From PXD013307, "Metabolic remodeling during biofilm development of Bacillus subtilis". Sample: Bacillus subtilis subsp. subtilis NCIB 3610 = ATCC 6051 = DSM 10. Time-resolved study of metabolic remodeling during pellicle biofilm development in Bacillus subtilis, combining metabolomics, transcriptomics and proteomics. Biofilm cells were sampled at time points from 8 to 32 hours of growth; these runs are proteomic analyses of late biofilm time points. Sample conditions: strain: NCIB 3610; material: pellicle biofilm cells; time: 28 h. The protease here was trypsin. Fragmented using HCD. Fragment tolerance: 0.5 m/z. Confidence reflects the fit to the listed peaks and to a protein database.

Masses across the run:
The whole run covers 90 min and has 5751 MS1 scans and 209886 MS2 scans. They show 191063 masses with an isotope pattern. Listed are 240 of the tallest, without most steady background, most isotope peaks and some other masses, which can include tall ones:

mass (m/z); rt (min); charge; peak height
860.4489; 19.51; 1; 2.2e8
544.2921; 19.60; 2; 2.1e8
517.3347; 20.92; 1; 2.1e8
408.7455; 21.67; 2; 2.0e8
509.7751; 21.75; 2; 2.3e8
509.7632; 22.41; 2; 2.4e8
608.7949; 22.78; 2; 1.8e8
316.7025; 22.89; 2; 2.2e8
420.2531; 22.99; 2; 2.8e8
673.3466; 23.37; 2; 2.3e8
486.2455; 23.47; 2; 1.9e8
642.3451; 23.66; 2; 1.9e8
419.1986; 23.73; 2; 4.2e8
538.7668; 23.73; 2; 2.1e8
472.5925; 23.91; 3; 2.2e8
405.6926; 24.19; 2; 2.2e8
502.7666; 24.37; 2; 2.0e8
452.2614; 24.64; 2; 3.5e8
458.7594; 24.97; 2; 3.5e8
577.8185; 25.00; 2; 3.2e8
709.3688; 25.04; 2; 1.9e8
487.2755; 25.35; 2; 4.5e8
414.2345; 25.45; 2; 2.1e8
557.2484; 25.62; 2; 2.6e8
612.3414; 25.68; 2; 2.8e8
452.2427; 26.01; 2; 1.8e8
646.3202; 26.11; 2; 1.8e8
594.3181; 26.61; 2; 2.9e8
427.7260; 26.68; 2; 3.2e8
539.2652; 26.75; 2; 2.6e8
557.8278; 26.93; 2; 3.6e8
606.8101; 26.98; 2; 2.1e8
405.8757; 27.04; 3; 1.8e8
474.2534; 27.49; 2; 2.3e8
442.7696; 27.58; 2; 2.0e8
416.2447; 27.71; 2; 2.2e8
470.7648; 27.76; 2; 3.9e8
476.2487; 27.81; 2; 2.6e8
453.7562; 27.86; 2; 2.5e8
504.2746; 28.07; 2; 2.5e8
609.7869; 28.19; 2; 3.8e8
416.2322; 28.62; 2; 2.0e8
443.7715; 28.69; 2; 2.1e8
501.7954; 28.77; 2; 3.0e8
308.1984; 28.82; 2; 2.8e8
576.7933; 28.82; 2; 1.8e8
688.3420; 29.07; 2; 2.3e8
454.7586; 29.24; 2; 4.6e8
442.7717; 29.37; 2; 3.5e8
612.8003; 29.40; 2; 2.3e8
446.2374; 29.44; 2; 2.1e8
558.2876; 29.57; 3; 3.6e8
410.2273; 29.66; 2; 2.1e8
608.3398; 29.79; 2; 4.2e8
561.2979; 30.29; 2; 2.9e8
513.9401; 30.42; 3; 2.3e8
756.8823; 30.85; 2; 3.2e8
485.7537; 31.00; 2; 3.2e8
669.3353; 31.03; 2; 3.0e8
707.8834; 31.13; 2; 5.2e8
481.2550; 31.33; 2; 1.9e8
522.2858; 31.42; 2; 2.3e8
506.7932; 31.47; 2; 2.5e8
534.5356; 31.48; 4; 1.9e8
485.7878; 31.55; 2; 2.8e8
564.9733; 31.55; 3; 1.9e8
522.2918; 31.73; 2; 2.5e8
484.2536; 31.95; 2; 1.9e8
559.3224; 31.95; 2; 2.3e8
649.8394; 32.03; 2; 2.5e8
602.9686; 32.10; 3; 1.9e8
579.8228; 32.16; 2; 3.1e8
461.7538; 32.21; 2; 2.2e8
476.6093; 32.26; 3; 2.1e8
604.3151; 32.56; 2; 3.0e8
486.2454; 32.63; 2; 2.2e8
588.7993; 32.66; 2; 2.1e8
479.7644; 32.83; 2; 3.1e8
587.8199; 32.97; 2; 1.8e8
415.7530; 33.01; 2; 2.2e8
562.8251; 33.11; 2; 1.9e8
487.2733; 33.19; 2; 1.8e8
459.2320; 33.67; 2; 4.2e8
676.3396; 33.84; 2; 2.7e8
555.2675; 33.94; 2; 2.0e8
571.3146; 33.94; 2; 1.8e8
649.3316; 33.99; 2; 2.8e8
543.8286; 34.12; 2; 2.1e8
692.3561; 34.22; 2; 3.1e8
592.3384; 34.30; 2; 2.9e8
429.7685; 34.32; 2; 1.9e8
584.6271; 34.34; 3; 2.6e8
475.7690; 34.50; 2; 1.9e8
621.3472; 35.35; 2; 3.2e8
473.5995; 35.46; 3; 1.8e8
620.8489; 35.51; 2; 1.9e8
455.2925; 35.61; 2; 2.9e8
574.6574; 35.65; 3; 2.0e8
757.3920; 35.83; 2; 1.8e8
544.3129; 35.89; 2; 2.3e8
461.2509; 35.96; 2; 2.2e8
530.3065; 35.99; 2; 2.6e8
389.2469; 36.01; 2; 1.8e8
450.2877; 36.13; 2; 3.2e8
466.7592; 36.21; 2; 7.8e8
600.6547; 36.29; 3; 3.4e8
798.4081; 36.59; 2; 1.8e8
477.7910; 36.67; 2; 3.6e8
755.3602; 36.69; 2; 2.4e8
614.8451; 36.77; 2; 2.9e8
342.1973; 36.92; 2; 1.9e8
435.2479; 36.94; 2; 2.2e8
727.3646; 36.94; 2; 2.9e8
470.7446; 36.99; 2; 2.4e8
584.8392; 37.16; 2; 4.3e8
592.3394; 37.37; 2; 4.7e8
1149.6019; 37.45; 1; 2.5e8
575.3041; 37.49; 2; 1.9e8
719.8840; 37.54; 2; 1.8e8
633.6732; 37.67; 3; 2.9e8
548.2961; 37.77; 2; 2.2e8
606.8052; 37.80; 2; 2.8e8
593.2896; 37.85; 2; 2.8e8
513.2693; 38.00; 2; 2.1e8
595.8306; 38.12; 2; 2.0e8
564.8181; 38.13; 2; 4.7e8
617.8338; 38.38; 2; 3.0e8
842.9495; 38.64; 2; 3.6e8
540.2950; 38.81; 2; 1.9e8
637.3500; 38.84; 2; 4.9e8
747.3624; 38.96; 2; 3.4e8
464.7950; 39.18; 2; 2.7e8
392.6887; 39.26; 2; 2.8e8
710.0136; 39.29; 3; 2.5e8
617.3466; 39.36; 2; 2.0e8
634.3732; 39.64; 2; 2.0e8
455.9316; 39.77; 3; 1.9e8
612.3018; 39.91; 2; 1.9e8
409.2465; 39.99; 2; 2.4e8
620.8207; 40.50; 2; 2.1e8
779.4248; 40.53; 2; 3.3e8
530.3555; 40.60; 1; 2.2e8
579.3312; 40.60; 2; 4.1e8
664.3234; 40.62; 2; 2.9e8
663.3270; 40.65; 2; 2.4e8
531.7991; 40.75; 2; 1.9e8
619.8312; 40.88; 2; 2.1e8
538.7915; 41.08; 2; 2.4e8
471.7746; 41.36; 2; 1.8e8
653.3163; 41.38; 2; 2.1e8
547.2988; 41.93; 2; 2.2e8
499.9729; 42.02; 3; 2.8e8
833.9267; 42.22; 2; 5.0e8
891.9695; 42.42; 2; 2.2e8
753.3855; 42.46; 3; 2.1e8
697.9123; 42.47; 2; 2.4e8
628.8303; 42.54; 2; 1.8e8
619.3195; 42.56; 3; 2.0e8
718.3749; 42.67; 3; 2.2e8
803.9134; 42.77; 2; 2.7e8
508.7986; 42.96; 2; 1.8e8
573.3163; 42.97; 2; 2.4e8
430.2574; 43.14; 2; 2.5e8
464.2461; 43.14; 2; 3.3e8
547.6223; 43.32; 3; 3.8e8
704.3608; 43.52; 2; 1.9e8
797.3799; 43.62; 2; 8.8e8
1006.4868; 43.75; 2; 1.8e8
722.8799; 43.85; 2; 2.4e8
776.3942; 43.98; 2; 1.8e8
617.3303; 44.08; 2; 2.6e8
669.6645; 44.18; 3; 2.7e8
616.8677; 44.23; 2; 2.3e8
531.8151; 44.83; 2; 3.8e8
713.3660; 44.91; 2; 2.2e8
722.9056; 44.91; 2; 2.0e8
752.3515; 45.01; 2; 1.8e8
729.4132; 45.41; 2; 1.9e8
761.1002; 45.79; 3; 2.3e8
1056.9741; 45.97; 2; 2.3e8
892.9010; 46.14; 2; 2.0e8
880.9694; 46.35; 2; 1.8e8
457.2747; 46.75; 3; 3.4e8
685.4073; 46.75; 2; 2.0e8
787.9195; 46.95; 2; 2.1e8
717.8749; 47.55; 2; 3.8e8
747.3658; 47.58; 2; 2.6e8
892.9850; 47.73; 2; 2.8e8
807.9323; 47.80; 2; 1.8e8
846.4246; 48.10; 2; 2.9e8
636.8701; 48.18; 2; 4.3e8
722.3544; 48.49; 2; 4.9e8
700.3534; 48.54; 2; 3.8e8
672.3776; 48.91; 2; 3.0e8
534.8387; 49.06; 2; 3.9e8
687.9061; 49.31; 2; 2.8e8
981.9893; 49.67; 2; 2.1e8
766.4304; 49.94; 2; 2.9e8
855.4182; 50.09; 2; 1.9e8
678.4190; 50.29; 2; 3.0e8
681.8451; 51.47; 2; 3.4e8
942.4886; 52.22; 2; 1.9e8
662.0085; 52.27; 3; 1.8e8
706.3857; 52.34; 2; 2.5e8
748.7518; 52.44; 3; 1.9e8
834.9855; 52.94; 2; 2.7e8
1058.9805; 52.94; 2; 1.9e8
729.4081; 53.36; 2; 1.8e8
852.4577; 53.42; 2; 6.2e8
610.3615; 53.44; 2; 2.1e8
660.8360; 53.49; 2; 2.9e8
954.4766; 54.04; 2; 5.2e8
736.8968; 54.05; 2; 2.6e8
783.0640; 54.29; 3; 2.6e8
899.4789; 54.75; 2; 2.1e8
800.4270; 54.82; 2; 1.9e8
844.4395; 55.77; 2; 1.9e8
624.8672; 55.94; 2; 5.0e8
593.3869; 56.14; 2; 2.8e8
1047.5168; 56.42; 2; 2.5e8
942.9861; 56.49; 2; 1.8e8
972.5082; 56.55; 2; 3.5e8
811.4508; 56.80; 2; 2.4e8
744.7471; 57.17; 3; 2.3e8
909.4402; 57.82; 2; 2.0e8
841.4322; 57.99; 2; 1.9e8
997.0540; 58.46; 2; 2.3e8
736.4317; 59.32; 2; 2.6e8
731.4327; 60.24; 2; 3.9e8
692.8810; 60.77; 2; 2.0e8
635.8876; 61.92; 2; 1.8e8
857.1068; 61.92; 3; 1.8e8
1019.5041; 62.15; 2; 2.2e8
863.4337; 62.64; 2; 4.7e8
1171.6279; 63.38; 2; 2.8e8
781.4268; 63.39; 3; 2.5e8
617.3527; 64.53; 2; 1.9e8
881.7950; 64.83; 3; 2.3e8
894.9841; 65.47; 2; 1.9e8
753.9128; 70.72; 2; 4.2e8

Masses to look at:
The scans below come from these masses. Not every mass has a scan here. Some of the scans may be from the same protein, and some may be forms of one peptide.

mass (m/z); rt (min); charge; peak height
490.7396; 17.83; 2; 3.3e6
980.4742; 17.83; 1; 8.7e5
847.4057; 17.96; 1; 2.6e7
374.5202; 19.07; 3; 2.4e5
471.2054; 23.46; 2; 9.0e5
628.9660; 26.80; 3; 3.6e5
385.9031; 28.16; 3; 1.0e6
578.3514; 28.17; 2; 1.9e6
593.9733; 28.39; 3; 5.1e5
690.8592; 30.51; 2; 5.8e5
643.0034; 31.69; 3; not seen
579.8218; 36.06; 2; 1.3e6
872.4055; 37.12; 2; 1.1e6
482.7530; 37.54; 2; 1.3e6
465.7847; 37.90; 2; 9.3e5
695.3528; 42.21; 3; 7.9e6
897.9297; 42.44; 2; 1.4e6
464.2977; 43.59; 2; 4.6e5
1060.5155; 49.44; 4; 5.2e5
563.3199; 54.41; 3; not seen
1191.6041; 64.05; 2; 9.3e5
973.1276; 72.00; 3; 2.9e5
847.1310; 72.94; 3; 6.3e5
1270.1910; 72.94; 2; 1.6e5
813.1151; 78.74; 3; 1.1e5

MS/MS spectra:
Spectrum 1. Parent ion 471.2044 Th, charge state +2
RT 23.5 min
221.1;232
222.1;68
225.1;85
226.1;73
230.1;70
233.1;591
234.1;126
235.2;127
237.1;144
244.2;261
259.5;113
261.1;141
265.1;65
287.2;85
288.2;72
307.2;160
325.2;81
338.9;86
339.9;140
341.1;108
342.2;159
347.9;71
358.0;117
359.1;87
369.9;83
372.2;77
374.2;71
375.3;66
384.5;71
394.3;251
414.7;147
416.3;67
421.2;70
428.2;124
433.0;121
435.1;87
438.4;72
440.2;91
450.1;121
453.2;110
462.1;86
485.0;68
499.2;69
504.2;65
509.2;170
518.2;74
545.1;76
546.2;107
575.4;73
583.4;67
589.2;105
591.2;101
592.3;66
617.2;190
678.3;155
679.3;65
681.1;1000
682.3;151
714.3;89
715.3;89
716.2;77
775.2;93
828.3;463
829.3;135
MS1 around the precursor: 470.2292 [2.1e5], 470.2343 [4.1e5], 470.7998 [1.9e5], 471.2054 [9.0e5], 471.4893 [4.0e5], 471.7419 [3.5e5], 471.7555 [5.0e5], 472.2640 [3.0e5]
Marked peaks: a2 at 233.1; b2 at 261.1; y2 at 307.2; y3 at 394.3; y7^2 at 414.7; p-H2O^2 at 462.1; y4 at 509.2; b6-H2O at 617.2; y6 at 681.1; y6 M+1 at 682.3; y7 at 828.3; y7 M+1 at 829.3
Candidate: LFGDDSC[+57.0215]K (confidence 99%)
From: (S)-ureidoglycine--glyoxylate transaminase (pucG, O32148)

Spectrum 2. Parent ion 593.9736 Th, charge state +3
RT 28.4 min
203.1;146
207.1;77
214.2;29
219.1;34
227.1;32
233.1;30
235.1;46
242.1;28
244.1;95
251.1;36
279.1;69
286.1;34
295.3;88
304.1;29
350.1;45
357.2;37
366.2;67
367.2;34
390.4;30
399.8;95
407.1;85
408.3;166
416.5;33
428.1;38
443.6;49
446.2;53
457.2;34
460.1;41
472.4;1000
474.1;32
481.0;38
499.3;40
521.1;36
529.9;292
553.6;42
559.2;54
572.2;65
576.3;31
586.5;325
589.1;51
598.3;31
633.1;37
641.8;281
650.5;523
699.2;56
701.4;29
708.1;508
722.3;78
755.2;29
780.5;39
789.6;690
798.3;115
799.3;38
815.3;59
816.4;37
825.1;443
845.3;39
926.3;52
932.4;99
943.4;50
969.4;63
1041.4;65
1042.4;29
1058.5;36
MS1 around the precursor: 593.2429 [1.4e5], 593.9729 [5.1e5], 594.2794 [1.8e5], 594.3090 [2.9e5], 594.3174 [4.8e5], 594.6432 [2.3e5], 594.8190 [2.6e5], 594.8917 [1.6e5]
Marked peaks: y4 at 446.2; b4 at 499.3; b9^2 at 529.9; y5 at 559.2; b5 at 598.3; y6 at 722.3; b9 at 1058.5
Candidate: KEQLVTC[+57.0215]AQYINNAK (confidence 90%)
From: Putative thiamine pyrophosphate-containing protein YdaP (ydaP, P96591)

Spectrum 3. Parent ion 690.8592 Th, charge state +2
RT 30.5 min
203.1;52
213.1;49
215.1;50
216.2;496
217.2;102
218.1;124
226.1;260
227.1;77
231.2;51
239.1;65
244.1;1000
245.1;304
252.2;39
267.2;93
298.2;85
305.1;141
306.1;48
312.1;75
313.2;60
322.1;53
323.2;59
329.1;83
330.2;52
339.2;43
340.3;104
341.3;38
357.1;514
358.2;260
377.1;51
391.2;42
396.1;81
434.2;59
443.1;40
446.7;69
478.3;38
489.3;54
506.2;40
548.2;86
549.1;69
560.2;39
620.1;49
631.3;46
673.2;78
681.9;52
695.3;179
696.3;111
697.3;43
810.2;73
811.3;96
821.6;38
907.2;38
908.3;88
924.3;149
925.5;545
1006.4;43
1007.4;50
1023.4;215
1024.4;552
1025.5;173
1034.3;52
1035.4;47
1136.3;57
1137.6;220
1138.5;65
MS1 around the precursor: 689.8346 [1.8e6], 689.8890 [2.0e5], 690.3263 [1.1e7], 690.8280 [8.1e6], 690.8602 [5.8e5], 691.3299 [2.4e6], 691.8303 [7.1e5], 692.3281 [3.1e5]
Marked peaks: y2 at 218.1; a2 at 239.1; b2 at 267.2; y3-H2O at 329.1; b3 at 396.1; y5 at 489.3; b5-H2O at 548.2; y6 at 560.2; y7 at 631.3; p-H2O^2 at 681.9; b8 at 821.6
Candidate: HEEVAALAAAAEAK (confidence 90%)
From: Putative thiamine pyrophosphate-containing protein YdaP (ydaP, P96591)

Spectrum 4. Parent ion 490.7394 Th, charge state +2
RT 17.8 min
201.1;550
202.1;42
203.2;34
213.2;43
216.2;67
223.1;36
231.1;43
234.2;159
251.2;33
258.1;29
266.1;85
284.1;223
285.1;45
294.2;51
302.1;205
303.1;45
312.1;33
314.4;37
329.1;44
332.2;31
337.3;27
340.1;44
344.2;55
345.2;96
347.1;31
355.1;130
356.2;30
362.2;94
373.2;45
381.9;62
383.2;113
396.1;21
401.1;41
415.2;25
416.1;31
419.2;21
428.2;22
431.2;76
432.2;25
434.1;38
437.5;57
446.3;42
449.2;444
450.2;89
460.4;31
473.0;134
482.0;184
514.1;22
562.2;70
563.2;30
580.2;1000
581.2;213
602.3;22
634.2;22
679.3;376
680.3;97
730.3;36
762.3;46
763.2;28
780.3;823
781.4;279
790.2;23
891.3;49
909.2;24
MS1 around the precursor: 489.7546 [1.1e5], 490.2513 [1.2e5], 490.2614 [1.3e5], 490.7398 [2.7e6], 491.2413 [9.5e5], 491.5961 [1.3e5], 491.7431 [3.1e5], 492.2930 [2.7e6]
Marked peaks: b2 at 201.1; y2 at 234.2; b3-H2O at 284.1; b3 at 302.1; y3-H2O at 344.2; y3-NH3 at 345.2; y3 at 362.2; b4-H2O at 383.2; b4 at 401.1; y4-H2O at 431.2; y4 at 449.2; y4 M+1 at 450.2; p-H2O^2 at 482.0; b5-H2O at 514.1; y5-H2O at 562.2; y5 at 580.2; y5 M+1 at 581.2; y6 at 679.3; y6 M+1 at 680.3; b7-NH3 at 730.3; y7 at 780.3; y7 M+1 at 781.4; y8-H2O at 891.3
Candidate: AETVMSQSK (confidence 99%)
From: Proton/sodium-glutamate symport protein (gltT, O07605)

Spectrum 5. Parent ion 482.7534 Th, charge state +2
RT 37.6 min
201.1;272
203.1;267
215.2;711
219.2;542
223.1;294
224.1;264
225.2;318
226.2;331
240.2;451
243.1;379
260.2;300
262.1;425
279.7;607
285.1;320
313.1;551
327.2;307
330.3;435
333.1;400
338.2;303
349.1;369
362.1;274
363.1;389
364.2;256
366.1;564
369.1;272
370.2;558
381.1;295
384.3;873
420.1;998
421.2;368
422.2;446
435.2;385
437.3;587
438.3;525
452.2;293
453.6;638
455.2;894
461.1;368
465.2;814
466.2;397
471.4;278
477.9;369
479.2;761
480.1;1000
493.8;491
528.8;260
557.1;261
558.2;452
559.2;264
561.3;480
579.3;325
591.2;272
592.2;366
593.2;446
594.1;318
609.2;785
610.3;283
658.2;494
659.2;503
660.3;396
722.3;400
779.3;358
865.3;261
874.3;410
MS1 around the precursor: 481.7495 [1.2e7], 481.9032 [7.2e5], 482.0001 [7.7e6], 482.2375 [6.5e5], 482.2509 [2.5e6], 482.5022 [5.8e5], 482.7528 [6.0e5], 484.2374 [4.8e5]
Marked peaks: a2 at 215.2; b2 at 243.1; y2 at 262.1; y3 at 333.1; b3-H2O at 338.2; y6^2 at 362.1; y4 at 480.1; y5-H2O at 591.2; y5 at 609.2; y5 M+1 at 610.3; y6 at 722.3
Candidate: ELLEFADK (confidence 98%)
From: Putative thiamine pyrophosphate-containing protein YdaP (ydaP, P96591)

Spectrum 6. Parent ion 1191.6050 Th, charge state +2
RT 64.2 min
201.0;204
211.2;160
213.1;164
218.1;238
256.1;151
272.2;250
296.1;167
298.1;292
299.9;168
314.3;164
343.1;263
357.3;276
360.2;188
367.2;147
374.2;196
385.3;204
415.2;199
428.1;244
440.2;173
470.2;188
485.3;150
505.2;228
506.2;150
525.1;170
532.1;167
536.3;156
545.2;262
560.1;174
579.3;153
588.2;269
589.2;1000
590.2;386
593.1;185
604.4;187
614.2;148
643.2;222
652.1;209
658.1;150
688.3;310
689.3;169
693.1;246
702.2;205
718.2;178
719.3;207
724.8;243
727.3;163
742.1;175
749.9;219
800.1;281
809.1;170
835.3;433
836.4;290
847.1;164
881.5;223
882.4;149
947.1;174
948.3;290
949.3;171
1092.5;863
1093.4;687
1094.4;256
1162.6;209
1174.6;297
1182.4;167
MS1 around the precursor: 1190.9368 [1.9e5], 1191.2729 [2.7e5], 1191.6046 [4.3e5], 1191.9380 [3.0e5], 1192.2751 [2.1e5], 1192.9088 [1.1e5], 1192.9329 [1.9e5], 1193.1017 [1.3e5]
Marked peaks: no ion series assigned
Candidate: not identified

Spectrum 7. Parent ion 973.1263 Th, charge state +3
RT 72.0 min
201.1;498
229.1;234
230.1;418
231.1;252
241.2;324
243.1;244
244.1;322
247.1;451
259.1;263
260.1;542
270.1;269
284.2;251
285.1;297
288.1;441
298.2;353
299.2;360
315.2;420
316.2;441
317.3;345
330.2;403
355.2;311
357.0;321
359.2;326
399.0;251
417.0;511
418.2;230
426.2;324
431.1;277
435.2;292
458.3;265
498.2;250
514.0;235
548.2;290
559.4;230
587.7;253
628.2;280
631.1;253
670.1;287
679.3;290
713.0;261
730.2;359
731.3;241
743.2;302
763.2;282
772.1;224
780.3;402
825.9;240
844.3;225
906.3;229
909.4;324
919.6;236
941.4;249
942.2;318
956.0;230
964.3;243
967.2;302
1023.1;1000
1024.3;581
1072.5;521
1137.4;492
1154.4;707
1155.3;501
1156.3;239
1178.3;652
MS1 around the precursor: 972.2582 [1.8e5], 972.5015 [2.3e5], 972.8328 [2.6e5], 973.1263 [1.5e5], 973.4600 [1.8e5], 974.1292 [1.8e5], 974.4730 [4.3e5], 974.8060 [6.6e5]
Marked peaks: b2-H2O at 229.1; b2 at 247.1; y2-H2O at 270.1; y2 at 288.1; b4 at 435.2; b9^2 at 458.3; b5-H2O at 514.0; y4 at 548.2; b6 at 631.1; y5 at 679.3; b7 at 730.2; y6-NH3 at 763.2; y6 at 780.3; b16^2 at 825.9; y7 at 909.4; p-H2O^3 at 967.2; y9 at 1154.4; y9 M+1 at 1155.3
Candidate: VM[+15.9949]STPVVGQFDPAFTGIMNETMEMLR (confidence 90%)
From: (S)-ureidoglycine--glyoxylate transaminase (pucG, O32148)

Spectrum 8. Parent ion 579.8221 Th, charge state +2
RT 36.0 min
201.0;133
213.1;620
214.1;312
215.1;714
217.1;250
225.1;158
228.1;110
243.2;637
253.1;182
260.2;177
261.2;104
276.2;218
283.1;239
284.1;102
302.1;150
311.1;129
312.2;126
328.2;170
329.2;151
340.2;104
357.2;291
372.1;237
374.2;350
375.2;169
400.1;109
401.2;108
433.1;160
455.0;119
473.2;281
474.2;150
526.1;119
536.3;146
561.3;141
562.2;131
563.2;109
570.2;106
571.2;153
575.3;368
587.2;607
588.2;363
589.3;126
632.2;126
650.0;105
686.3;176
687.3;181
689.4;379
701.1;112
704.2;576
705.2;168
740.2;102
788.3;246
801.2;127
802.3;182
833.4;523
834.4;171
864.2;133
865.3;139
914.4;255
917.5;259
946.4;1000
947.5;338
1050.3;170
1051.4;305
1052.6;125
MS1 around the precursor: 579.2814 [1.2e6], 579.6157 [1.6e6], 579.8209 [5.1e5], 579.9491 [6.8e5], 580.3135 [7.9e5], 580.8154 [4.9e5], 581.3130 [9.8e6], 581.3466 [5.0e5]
Marked peaks: b2 at 213.1; y2 at 276.2; y5 at 575.3; y6-H2O at 686.3; y6-NH3 at 687.3; y6 at 704.2; y6 M+1 at 705.2; y7 at 833.4; y7 M+1 at 834.4; y8 at 946.4; y8 M+1 at 947.5
Candidate: LVLEEGLETR (confidence 99%)
From: (S)-ureidoglycine--glyoxylate transaminase (pucG, O32148)

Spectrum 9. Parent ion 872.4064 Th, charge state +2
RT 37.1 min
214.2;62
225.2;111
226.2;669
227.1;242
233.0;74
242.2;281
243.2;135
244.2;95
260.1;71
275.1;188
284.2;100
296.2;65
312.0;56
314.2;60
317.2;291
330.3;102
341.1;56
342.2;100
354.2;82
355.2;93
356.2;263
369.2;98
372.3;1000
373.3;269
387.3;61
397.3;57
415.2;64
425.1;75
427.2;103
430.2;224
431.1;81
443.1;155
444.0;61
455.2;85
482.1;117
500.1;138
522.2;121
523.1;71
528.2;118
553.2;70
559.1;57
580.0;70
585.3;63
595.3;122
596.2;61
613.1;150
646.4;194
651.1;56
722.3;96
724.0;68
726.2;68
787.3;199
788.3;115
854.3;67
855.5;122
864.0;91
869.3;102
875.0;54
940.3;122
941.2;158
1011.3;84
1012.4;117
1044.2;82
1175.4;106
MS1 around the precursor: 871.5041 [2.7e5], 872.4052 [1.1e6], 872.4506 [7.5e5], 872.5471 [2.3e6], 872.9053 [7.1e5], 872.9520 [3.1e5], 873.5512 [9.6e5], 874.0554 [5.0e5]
Marked peaks: a2 at 214.2; b2-NH3 at 225.2; b2 at 242.2; y3 at 275.1; b3 at 356.2; a4 at 427.2; b4 at 455.2; y5 at 522.2; b5-NH3 at 553.2; y6 at 651.1; y7 at 722.3; b7-NH3 at 787.3; b7-NH3 M+1 at 788.3; y8 at 869.3; y9 at 940.3; y10 at 1011.3
Candidate: LQNVDYAAFAESC[+57.0215]GAK (confidence 99%)
From: Putative thiamine pyrophosphate-containing protein YdaP (ydaP, P96591)

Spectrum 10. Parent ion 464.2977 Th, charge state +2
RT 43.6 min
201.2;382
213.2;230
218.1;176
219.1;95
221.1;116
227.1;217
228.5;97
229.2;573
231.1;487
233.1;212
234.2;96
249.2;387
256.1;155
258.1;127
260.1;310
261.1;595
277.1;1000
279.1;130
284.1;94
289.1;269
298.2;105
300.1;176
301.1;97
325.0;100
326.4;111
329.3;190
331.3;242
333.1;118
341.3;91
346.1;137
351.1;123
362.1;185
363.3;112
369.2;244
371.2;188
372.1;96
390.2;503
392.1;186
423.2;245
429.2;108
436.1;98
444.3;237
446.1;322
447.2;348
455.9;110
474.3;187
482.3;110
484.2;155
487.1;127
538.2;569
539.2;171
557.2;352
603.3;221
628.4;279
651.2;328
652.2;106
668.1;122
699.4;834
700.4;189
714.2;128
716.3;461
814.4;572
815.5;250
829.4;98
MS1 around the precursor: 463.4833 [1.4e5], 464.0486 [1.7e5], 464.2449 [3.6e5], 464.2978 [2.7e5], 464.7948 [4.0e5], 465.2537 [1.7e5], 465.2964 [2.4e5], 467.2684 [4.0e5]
Marked peaks: a2 at 201.2; y2 at 218.1; b2 at 229.2; b3 at 300.1; y3 at 331.3; b4 at 371.2; y4 at 444.3; b5 at 484.2; y5 at 557.2; y6 at 628.4; y7 at 699.4; y7 M+1 at 700.4; y8 at 814.4; y8 M+1 at 815.5
Candidate: LDAALLLAK (confidence 99%)
From: DNA polymerase III subunit delta' (holB, P37540)

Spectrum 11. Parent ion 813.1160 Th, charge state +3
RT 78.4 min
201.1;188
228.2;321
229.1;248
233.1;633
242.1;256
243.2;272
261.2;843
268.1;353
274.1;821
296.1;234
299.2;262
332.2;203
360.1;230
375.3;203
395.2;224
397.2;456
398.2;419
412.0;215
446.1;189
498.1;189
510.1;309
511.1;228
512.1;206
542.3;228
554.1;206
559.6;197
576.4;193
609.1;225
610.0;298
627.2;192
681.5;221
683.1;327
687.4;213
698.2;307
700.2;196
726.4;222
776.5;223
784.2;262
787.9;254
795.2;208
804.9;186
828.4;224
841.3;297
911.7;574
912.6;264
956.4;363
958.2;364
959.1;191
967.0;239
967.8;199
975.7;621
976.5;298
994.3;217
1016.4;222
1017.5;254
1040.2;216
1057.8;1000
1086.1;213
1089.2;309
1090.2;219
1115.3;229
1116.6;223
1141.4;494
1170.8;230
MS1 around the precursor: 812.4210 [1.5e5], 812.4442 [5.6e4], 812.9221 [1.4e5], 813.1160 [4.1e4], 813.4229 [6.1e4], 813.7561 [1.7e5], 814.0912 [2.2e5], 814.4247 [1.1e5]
Marked peaks: no ion series assigned
Candidate: unknown

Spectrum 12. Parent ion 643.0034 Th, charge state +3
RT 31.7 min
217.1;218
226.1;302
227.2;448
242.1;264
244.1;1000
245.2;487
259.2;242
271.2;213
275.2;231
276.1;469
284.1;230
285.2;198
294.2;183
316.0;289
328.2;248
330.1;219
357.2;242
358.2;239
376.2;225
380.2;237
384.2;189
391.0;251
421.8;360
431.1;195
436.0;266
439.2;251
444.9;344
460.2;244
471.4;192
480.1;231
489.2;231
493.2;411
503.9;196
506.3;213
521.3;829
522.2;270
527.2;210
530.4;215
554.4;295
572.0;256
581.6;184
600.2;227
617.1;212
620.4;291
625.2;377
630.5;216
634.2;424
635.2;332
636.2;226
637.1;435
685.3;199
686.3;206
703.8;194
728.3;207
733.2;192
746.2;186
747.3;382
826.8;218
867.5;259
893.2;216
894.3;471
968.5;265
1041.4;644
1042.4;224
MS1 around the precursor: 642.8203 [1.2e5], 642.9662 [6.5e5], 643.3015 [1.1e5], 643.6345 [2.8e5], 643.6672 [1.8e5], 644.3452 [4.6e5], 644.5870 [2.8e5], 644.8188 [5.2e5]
Marked peaks: a2 at 242.1; b6^2 at 380.2; b3 at 384.2; b7^2 at 444.9; b8-H2O^2 at 471.4; b8^2 at 480.1; b4 at 521.3; b10^2 at 581.6; p-H2O^3 at 637.1; y12^2 or b12^2 at 703.8; y7 at 867.5; y8 at 968.5
Candidate: RLNHHTEATTMLYALR (confidence 99%)
From: (S)-ureidoglycine--glyoxylate transaminase (pucG, O32148)

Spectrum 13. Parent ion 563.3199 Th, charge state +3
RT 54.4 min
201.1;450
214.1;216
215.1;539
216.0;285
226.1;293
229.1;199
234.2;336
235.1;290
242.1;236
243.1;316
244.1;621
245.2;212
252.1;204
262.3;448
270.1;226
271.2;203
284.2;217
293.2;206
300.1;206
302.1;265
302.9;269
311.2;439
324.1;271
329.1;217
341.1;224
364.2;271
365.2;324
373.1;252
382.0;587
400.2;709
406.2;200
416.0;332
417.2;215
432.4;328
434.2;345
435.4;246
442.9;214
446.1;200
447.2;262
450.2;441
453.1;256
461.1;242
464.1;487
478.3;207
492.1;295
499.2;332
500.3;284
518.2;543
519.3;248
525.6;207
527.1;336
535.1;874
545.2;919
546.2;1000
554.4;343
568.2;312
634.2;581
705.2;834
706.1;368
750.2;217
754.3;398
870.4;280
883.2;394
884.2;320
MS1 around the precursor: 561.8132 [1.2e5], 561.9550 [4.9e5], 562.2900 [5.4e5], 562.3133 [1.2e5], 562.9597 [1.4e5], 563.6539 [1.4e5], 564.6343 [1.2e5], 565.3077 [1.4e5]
Marked peaks: b2 at 201.1; b3 at 300.1; y3 at 365.2; b8^2 at 400.2; y4-H2O at 446.1; y4 at 464.1; b5 at 527.1; b12-H2O^2 at 554.4; y6 at 634.2; y7 at 705.2; y7 M+1 at 706.1; b9 at 870.4
Candidate: TVVNLTGNALAAVVMSK (confidence 99%)
From: Proton/sodium-glutamate symport protein (gltT, O07605)

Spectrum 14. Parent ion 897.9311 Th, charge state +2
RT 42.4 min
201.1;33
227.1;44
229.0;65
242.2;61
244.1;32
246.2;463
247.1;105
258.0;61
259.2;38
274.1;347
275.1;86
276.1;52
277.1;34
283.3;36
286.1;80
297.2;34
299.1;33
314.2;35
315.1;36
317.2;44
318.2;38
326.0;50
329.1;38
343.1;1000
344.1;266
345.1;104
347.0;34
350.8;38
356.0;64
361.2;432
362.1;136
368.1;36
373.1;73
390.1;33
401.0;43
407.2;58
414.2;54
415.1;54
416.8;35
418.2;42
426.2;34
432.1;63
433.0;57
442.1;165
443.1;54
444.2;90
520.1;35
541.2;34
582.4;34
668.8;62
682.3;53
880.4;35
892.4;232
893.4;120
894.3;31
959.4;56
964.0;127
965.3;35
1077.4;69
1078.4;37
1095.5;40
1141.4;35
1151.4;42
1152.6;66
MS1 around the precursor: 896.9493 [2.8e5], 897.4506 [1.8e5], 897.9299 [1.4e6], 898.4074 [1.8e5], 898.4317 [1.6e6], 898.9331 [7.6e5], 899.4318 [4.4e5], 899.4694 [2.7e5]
Marked peaks: a2 at 246.2; b2 at 274.1; y2-H2O at 286.1; b3-H2O at 343.1; b3 at 361.2; b3 M+1 at 362.1; y3 at 418.2; a4 at 432.1; b4-H2O at 442.1; b4-H2O M+1 at 443.1; y5 at 682.3; y7 at 892.4; y7 M+1 at 893.4; y9-NH3 at 1077.4; y9-NH3 M+1 at 1078.4; b11-H2O at 1095.5; y10 at 1151.4
Candidate: C[+57.0215]LSVPSGMAPITYNER (confidence 99%)
From: (S)-ureidoglycine--glyoxylate transaminase (pucG, O32148)

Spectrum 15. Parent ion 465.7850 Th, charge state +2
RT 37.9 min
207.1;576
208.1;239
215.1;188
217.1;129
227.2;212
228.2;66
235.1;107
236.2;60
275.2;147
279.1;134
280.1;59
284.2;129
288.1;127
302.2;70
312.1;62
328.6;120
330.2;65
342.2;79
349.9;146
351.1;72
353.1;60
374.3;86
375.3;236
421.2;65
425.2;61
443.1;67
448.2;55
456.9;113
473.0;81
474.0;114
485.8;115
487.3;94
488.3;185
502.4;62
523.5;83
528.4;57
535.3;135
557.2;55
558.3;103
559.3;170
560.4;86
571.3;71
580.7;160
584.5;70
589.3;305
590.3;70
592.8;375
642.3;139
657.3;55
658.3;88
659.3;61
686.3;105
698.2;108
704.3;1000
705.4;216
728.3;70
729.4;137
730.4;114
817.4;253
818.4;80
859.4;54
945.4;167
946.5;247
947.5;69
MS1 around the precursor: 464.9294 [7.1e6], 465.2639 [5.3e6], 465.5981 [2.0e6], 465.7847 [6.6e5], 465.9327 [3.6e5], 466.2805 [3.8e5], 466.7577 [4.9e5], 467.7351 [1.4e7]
Marked peaks: b2 at 227.2; b3 at 342.2; y3 at 375.3; b4-H2O at 425.2; b4 at 443.1; p-H2O^2 at 456.9; y4 at 488.3; a5 at 528.4; y5-H2O at 571.3; y5 at 589.3; y5 M+1 at 590.3; y6 at 704.3; y6 M+1 at 705.4; y7 at 817.4; y7 M+1 at 818.4
Candidate: LLDTIISR (confidence 99%)
From: DNA polymerase III subunit delta' (holB, P37540)

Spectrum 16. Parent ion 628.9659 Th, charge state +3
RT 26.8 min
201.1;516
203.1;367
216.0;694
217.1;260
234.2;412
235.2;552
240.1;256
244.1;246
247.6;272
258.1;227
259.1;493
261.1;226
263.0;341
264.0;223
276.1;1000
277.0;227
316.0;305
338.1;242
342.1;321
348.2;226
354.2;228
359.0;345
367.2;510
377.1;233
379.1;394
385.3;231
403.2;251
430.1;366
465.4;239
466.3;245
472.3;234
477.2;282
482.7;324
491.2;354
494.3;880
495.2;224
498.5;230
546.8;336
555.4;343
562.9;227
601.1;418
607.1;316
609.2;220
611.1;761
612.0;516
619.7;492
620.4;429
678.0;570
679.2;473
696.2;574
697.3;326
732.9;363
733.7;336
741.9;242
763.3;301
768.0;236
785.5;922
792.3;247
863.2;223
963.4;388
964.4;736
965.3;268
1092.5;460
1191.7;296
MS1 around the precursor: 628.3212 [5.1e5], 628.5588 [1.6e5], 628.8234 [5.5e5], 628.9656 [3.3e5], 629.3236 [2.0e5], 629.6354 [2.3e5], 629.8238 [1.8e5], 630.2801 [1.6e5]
Marked peaks: b2 at 203.1; y2-NH3 at 244.1; y2 at 261.1; b3 at 316.0; y3 at 348.2; b4-H2O at 385.3; b4 at 403.2; y8^2 at 482.7; y9^2 at 546.8; y11^2 at 678.0; y12^2 at 741.9; y13^2 at 785.5; y8 at 963.4; y9 at 1092.5; y10 at 1191.7
Candidate: SDISQYVETEKEQSNK (confidence 99%)
From: Proton/sodium-glutamate symport protein (gltT, O07605)

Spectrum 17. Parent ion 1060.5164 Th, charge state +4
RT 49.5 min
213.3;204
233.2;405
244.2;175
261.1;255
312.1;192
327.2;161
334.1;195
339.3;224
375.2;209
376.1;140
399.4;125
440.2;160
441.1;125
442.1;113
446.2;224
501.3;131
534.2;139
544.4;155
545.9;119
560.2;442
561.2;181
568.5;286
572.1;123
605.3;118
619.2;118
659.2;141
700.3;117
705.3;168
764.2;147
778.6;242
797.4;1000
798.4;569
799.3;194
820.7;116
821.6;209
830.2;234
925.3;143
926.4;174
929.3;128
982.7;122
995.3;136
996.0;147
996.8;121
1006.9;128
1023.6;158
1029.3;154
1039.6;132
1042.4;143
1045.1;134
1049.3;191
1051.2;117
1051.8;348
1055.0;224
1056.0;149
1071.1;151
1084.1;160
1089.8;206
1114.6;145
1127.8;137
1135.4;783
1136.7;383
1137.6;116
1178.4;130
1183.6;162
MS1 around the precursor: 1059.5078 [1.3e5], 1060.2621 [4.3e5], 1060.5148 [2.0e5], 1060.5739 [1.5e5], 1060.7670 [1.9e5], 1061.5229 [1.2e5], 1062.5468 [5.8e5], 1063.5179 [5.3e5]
Marked peaks: a2 at 233.2; b2 at 261.1; y3-H2O at 327.2; b3 at 375.2; b4 at 446.2; y13^2 at 705.3; y7 at 798.4; y7 M+1 at 799.3; y8 at 926.4; y9 at 1039.6; y19^2 at 1071.1; y20^2 at 1127.8; y10 at 1136.7; y10 M+1 at 1137.6
Candidate: FLNAC[+57.0215]TEHMQHWWNEIEKDETEATTPLKPQ[+0.9840]QVVAR isolated at M+1 (confidence 45%); or FLNAC[+57.0215]TEHMQHWWNEIEKDETEATTPLKPQQVVAR isolated at M+2 (confidence 30%); or FLNAC[+57.0215]TEHMQHWWNEIEKDETEATTPLKPQQ[+0.9840]VVAR isolated at M+1 (confidence 10%)
From: Putative thiamine pyrophosphate-containing protein YdaP (ydaP, P96591)

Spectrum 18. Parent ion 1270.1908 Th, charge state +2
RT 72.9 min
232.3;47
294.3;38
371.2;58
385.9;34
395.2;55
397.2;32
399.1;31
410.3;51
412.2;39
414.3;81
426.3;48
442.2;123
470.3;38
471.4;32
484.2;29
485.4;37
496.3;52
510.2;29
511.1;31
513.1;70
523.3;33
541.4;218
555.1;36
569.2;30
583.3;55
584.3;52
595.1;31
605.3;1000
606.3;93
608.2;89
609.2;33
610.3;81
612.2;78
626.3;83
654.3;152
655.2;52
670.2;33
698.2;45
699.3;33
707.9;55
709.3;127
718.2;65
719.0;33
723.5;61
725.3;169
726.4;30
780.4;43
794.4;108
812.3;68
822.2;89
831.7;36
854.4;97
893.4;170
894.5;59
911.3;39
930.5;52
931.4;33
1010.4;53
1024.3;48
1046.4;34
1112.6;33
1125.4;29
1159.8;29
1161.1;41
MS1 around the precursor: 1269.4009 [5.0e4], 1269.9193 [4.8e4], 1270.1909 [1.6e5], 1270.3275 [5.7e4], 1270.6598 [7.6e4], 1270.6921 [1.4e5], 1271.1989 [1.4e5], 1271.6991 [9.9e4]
Marked peaks: b4 at 371.2; y3 at 395.2; a5 at 414.3; b5 at 442.2; b6-H2O at 523.3; b6 at 541.4; y5 at 605.3; y5 M+1 at 606.3; a7 at 626.3; b7 at 654.3; b7 M+1 at 655.2; b8 at 725.3; b8 M+1 at 726.4; b9-H2O at 794.4; b9 at 812.3; b10-H2O at 893.4; b10-H2O M+1 at 894.5; b10 at 911.3; y8 at 930.5; y8 M+1 at 931.4
Candidate: AGIEAVLASVIEPEDDVLIPIYGR (confidence 99%)
From: (S)-ureidoglycine--glyoxylate transaminase (pucG, O32148)

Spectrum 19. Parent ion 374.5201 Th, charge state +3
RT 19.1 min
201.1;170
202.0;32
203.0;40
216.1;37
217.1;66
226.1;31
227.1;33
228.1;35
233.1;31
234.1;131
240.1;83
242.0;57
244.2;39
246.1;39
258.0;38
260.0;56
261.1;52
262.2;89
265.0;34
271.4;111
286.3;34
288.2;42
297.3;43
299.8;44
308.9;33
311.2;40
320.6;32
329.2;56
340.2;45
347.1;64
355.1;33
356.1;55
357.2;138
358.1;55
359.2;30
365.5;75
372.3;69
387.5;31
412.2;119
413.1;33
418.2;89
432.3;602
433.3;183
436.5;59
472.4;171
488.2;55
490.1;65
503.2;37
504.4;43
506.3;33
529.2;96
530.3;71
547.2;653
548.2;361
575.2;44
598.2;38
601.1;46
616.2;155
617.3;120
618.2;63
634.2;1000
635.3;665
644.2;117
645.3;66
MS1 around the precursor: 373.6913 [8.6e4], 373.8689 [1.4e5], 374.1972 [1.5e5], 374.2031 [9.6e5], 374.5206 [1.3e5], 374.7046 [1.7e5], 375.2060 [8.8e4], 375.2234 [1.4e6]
Marked peaks: no ion series assigned
Candidate: not identified

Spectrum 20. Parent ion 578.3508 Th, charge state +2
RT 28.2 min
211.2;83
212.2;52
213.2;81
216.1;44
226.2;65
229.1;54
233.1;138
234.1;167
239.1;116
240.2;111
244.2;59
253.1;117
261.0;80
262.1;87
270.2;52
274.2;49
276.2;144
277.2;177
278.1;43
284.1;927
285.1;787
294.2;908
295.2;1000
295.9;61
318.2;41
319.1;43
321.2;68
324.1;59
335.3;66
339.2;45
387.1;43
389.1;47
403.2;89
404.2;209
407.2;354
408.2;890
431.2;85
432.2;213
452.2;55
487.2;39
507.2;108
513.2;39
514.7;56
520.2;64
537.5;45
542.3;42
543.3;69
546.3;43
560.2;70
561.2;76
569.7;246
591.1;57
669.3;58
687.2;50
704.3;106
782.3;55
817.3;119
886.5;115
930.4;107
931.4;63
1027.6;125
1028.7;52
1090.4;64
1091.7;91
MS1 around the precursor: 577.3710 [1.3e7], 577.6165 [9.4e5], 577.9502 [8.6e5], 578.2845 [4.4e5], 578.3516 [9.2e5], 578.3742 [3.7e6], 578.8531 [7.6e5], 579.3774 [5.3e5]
Marked peaks: b2 at 226.2; y2-NH3 or y5^2 at 261.0; y3-NH3 at 318.2; b3-H2O at 321.2; y3 at 335.3; b3 at 339.2; b4 at 452.2; y5 at 520.2; y6 at 591.1; y7-NH3 at 687.2; y7 at 704.3; y8 at 817.3; y9 at 930.4; y9 M+1 at 931.4; y10 at 1027.6; y10 M+1 at 1028.7
Candidate: KPIILAGQGMK (confidence 90%)
From: Putative thiamine pyrophosphate-containing protein YdaP (ydaP, P96591)

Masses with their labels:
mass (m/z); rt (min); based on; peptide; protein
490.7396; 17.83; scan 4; AETVMSQSK; gltT
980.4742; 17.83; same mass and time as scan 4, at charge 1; AETVMSQSK; gltT
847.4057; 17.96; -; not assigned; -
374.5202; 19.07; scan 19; not assigned; -
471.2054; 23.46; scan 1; LFGDDSC[+57.0215]K; pucG
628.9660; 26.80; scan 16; SDISQYVETEKEQSNK; gltT
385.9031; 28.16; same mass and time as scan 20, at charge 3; KPIILAGQGMK; ydaP
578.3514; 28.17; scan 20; KPIILAGQGMK; ydaP
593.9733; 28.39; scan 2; KEQLVTC[+57.0215]AQYINNAK; ydaP
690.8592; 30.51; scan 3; HEEVAALAAAAEAK; ydaP
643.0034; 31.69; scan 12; RLNHHTEATTMLYALR; pucG
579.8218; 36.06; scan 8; LVLEEGLETR; pucG
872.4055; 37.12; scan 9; LQNVDYAAFAESC[+57.0215]GAK; ydaP
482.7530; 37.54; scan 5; ELLEFADK; ydaP
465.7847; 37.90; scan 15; LLDTIISR; holB
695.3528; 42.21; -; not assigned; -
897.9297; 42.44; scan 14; C[+57.0215]LSVPSGMAPITYNER; pucG
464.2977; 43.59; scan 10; LDAALLLAK; holB
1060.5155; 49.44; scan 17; FLNAC[+57.0215]TEHMQHWWNEIEKDETEATTPLKPQ[+0.9840]QVVAR isolated at M+1 (uncertain); ydaP
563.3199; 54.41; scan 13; TVVNLTGNALAAVVMSK; gltT
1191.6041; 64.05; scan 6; not assigned; -
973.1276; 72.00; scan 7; VM[+15.9949]STPVVGQFDPAFTGIMNETMEMLR; pucG
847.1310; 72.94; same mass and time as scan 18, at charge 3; AGIEAVLASVIEPEDDVLIPIYGR; pucG
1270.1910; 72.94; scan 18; AGIEAVLASVIEPEDDVLIPIYGR; pucG
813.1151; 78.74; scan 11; not assigned; -

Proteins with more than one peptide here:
- Scans 1, 7, 8, 12, 14 and 18: 6 peptides of (S)-ureidoglycine--glyoxylate transaminase (pucG, O32148). These scans cover residues 29-54, 73-96, 199-214, 262-277, 282-291 and 313-320 of its 416 residues.
- Scans 2, 3, 5, 9, 17 and 20: 6 peptides of Putative thiamine pyrophosphate-containing protein YdaP (ydaP, P96591). These scans cover residues 51-64, 190-215, 220-227, 333-367 and 484-499 of its 574 residues.
- Scans 4, 13 and 16: 3 peptides of Proton/sodium-glutamate symport protein (gltT, O07605). These scans cover residues 115-130, 386-402 and 412-420 of its 429 residues.
- Scans 10 and 15: 2 peptides of DNA polymerase III subunit delta' (holB, P37540). These scans cover residues 43-51 and 153-160 of its 329 residues.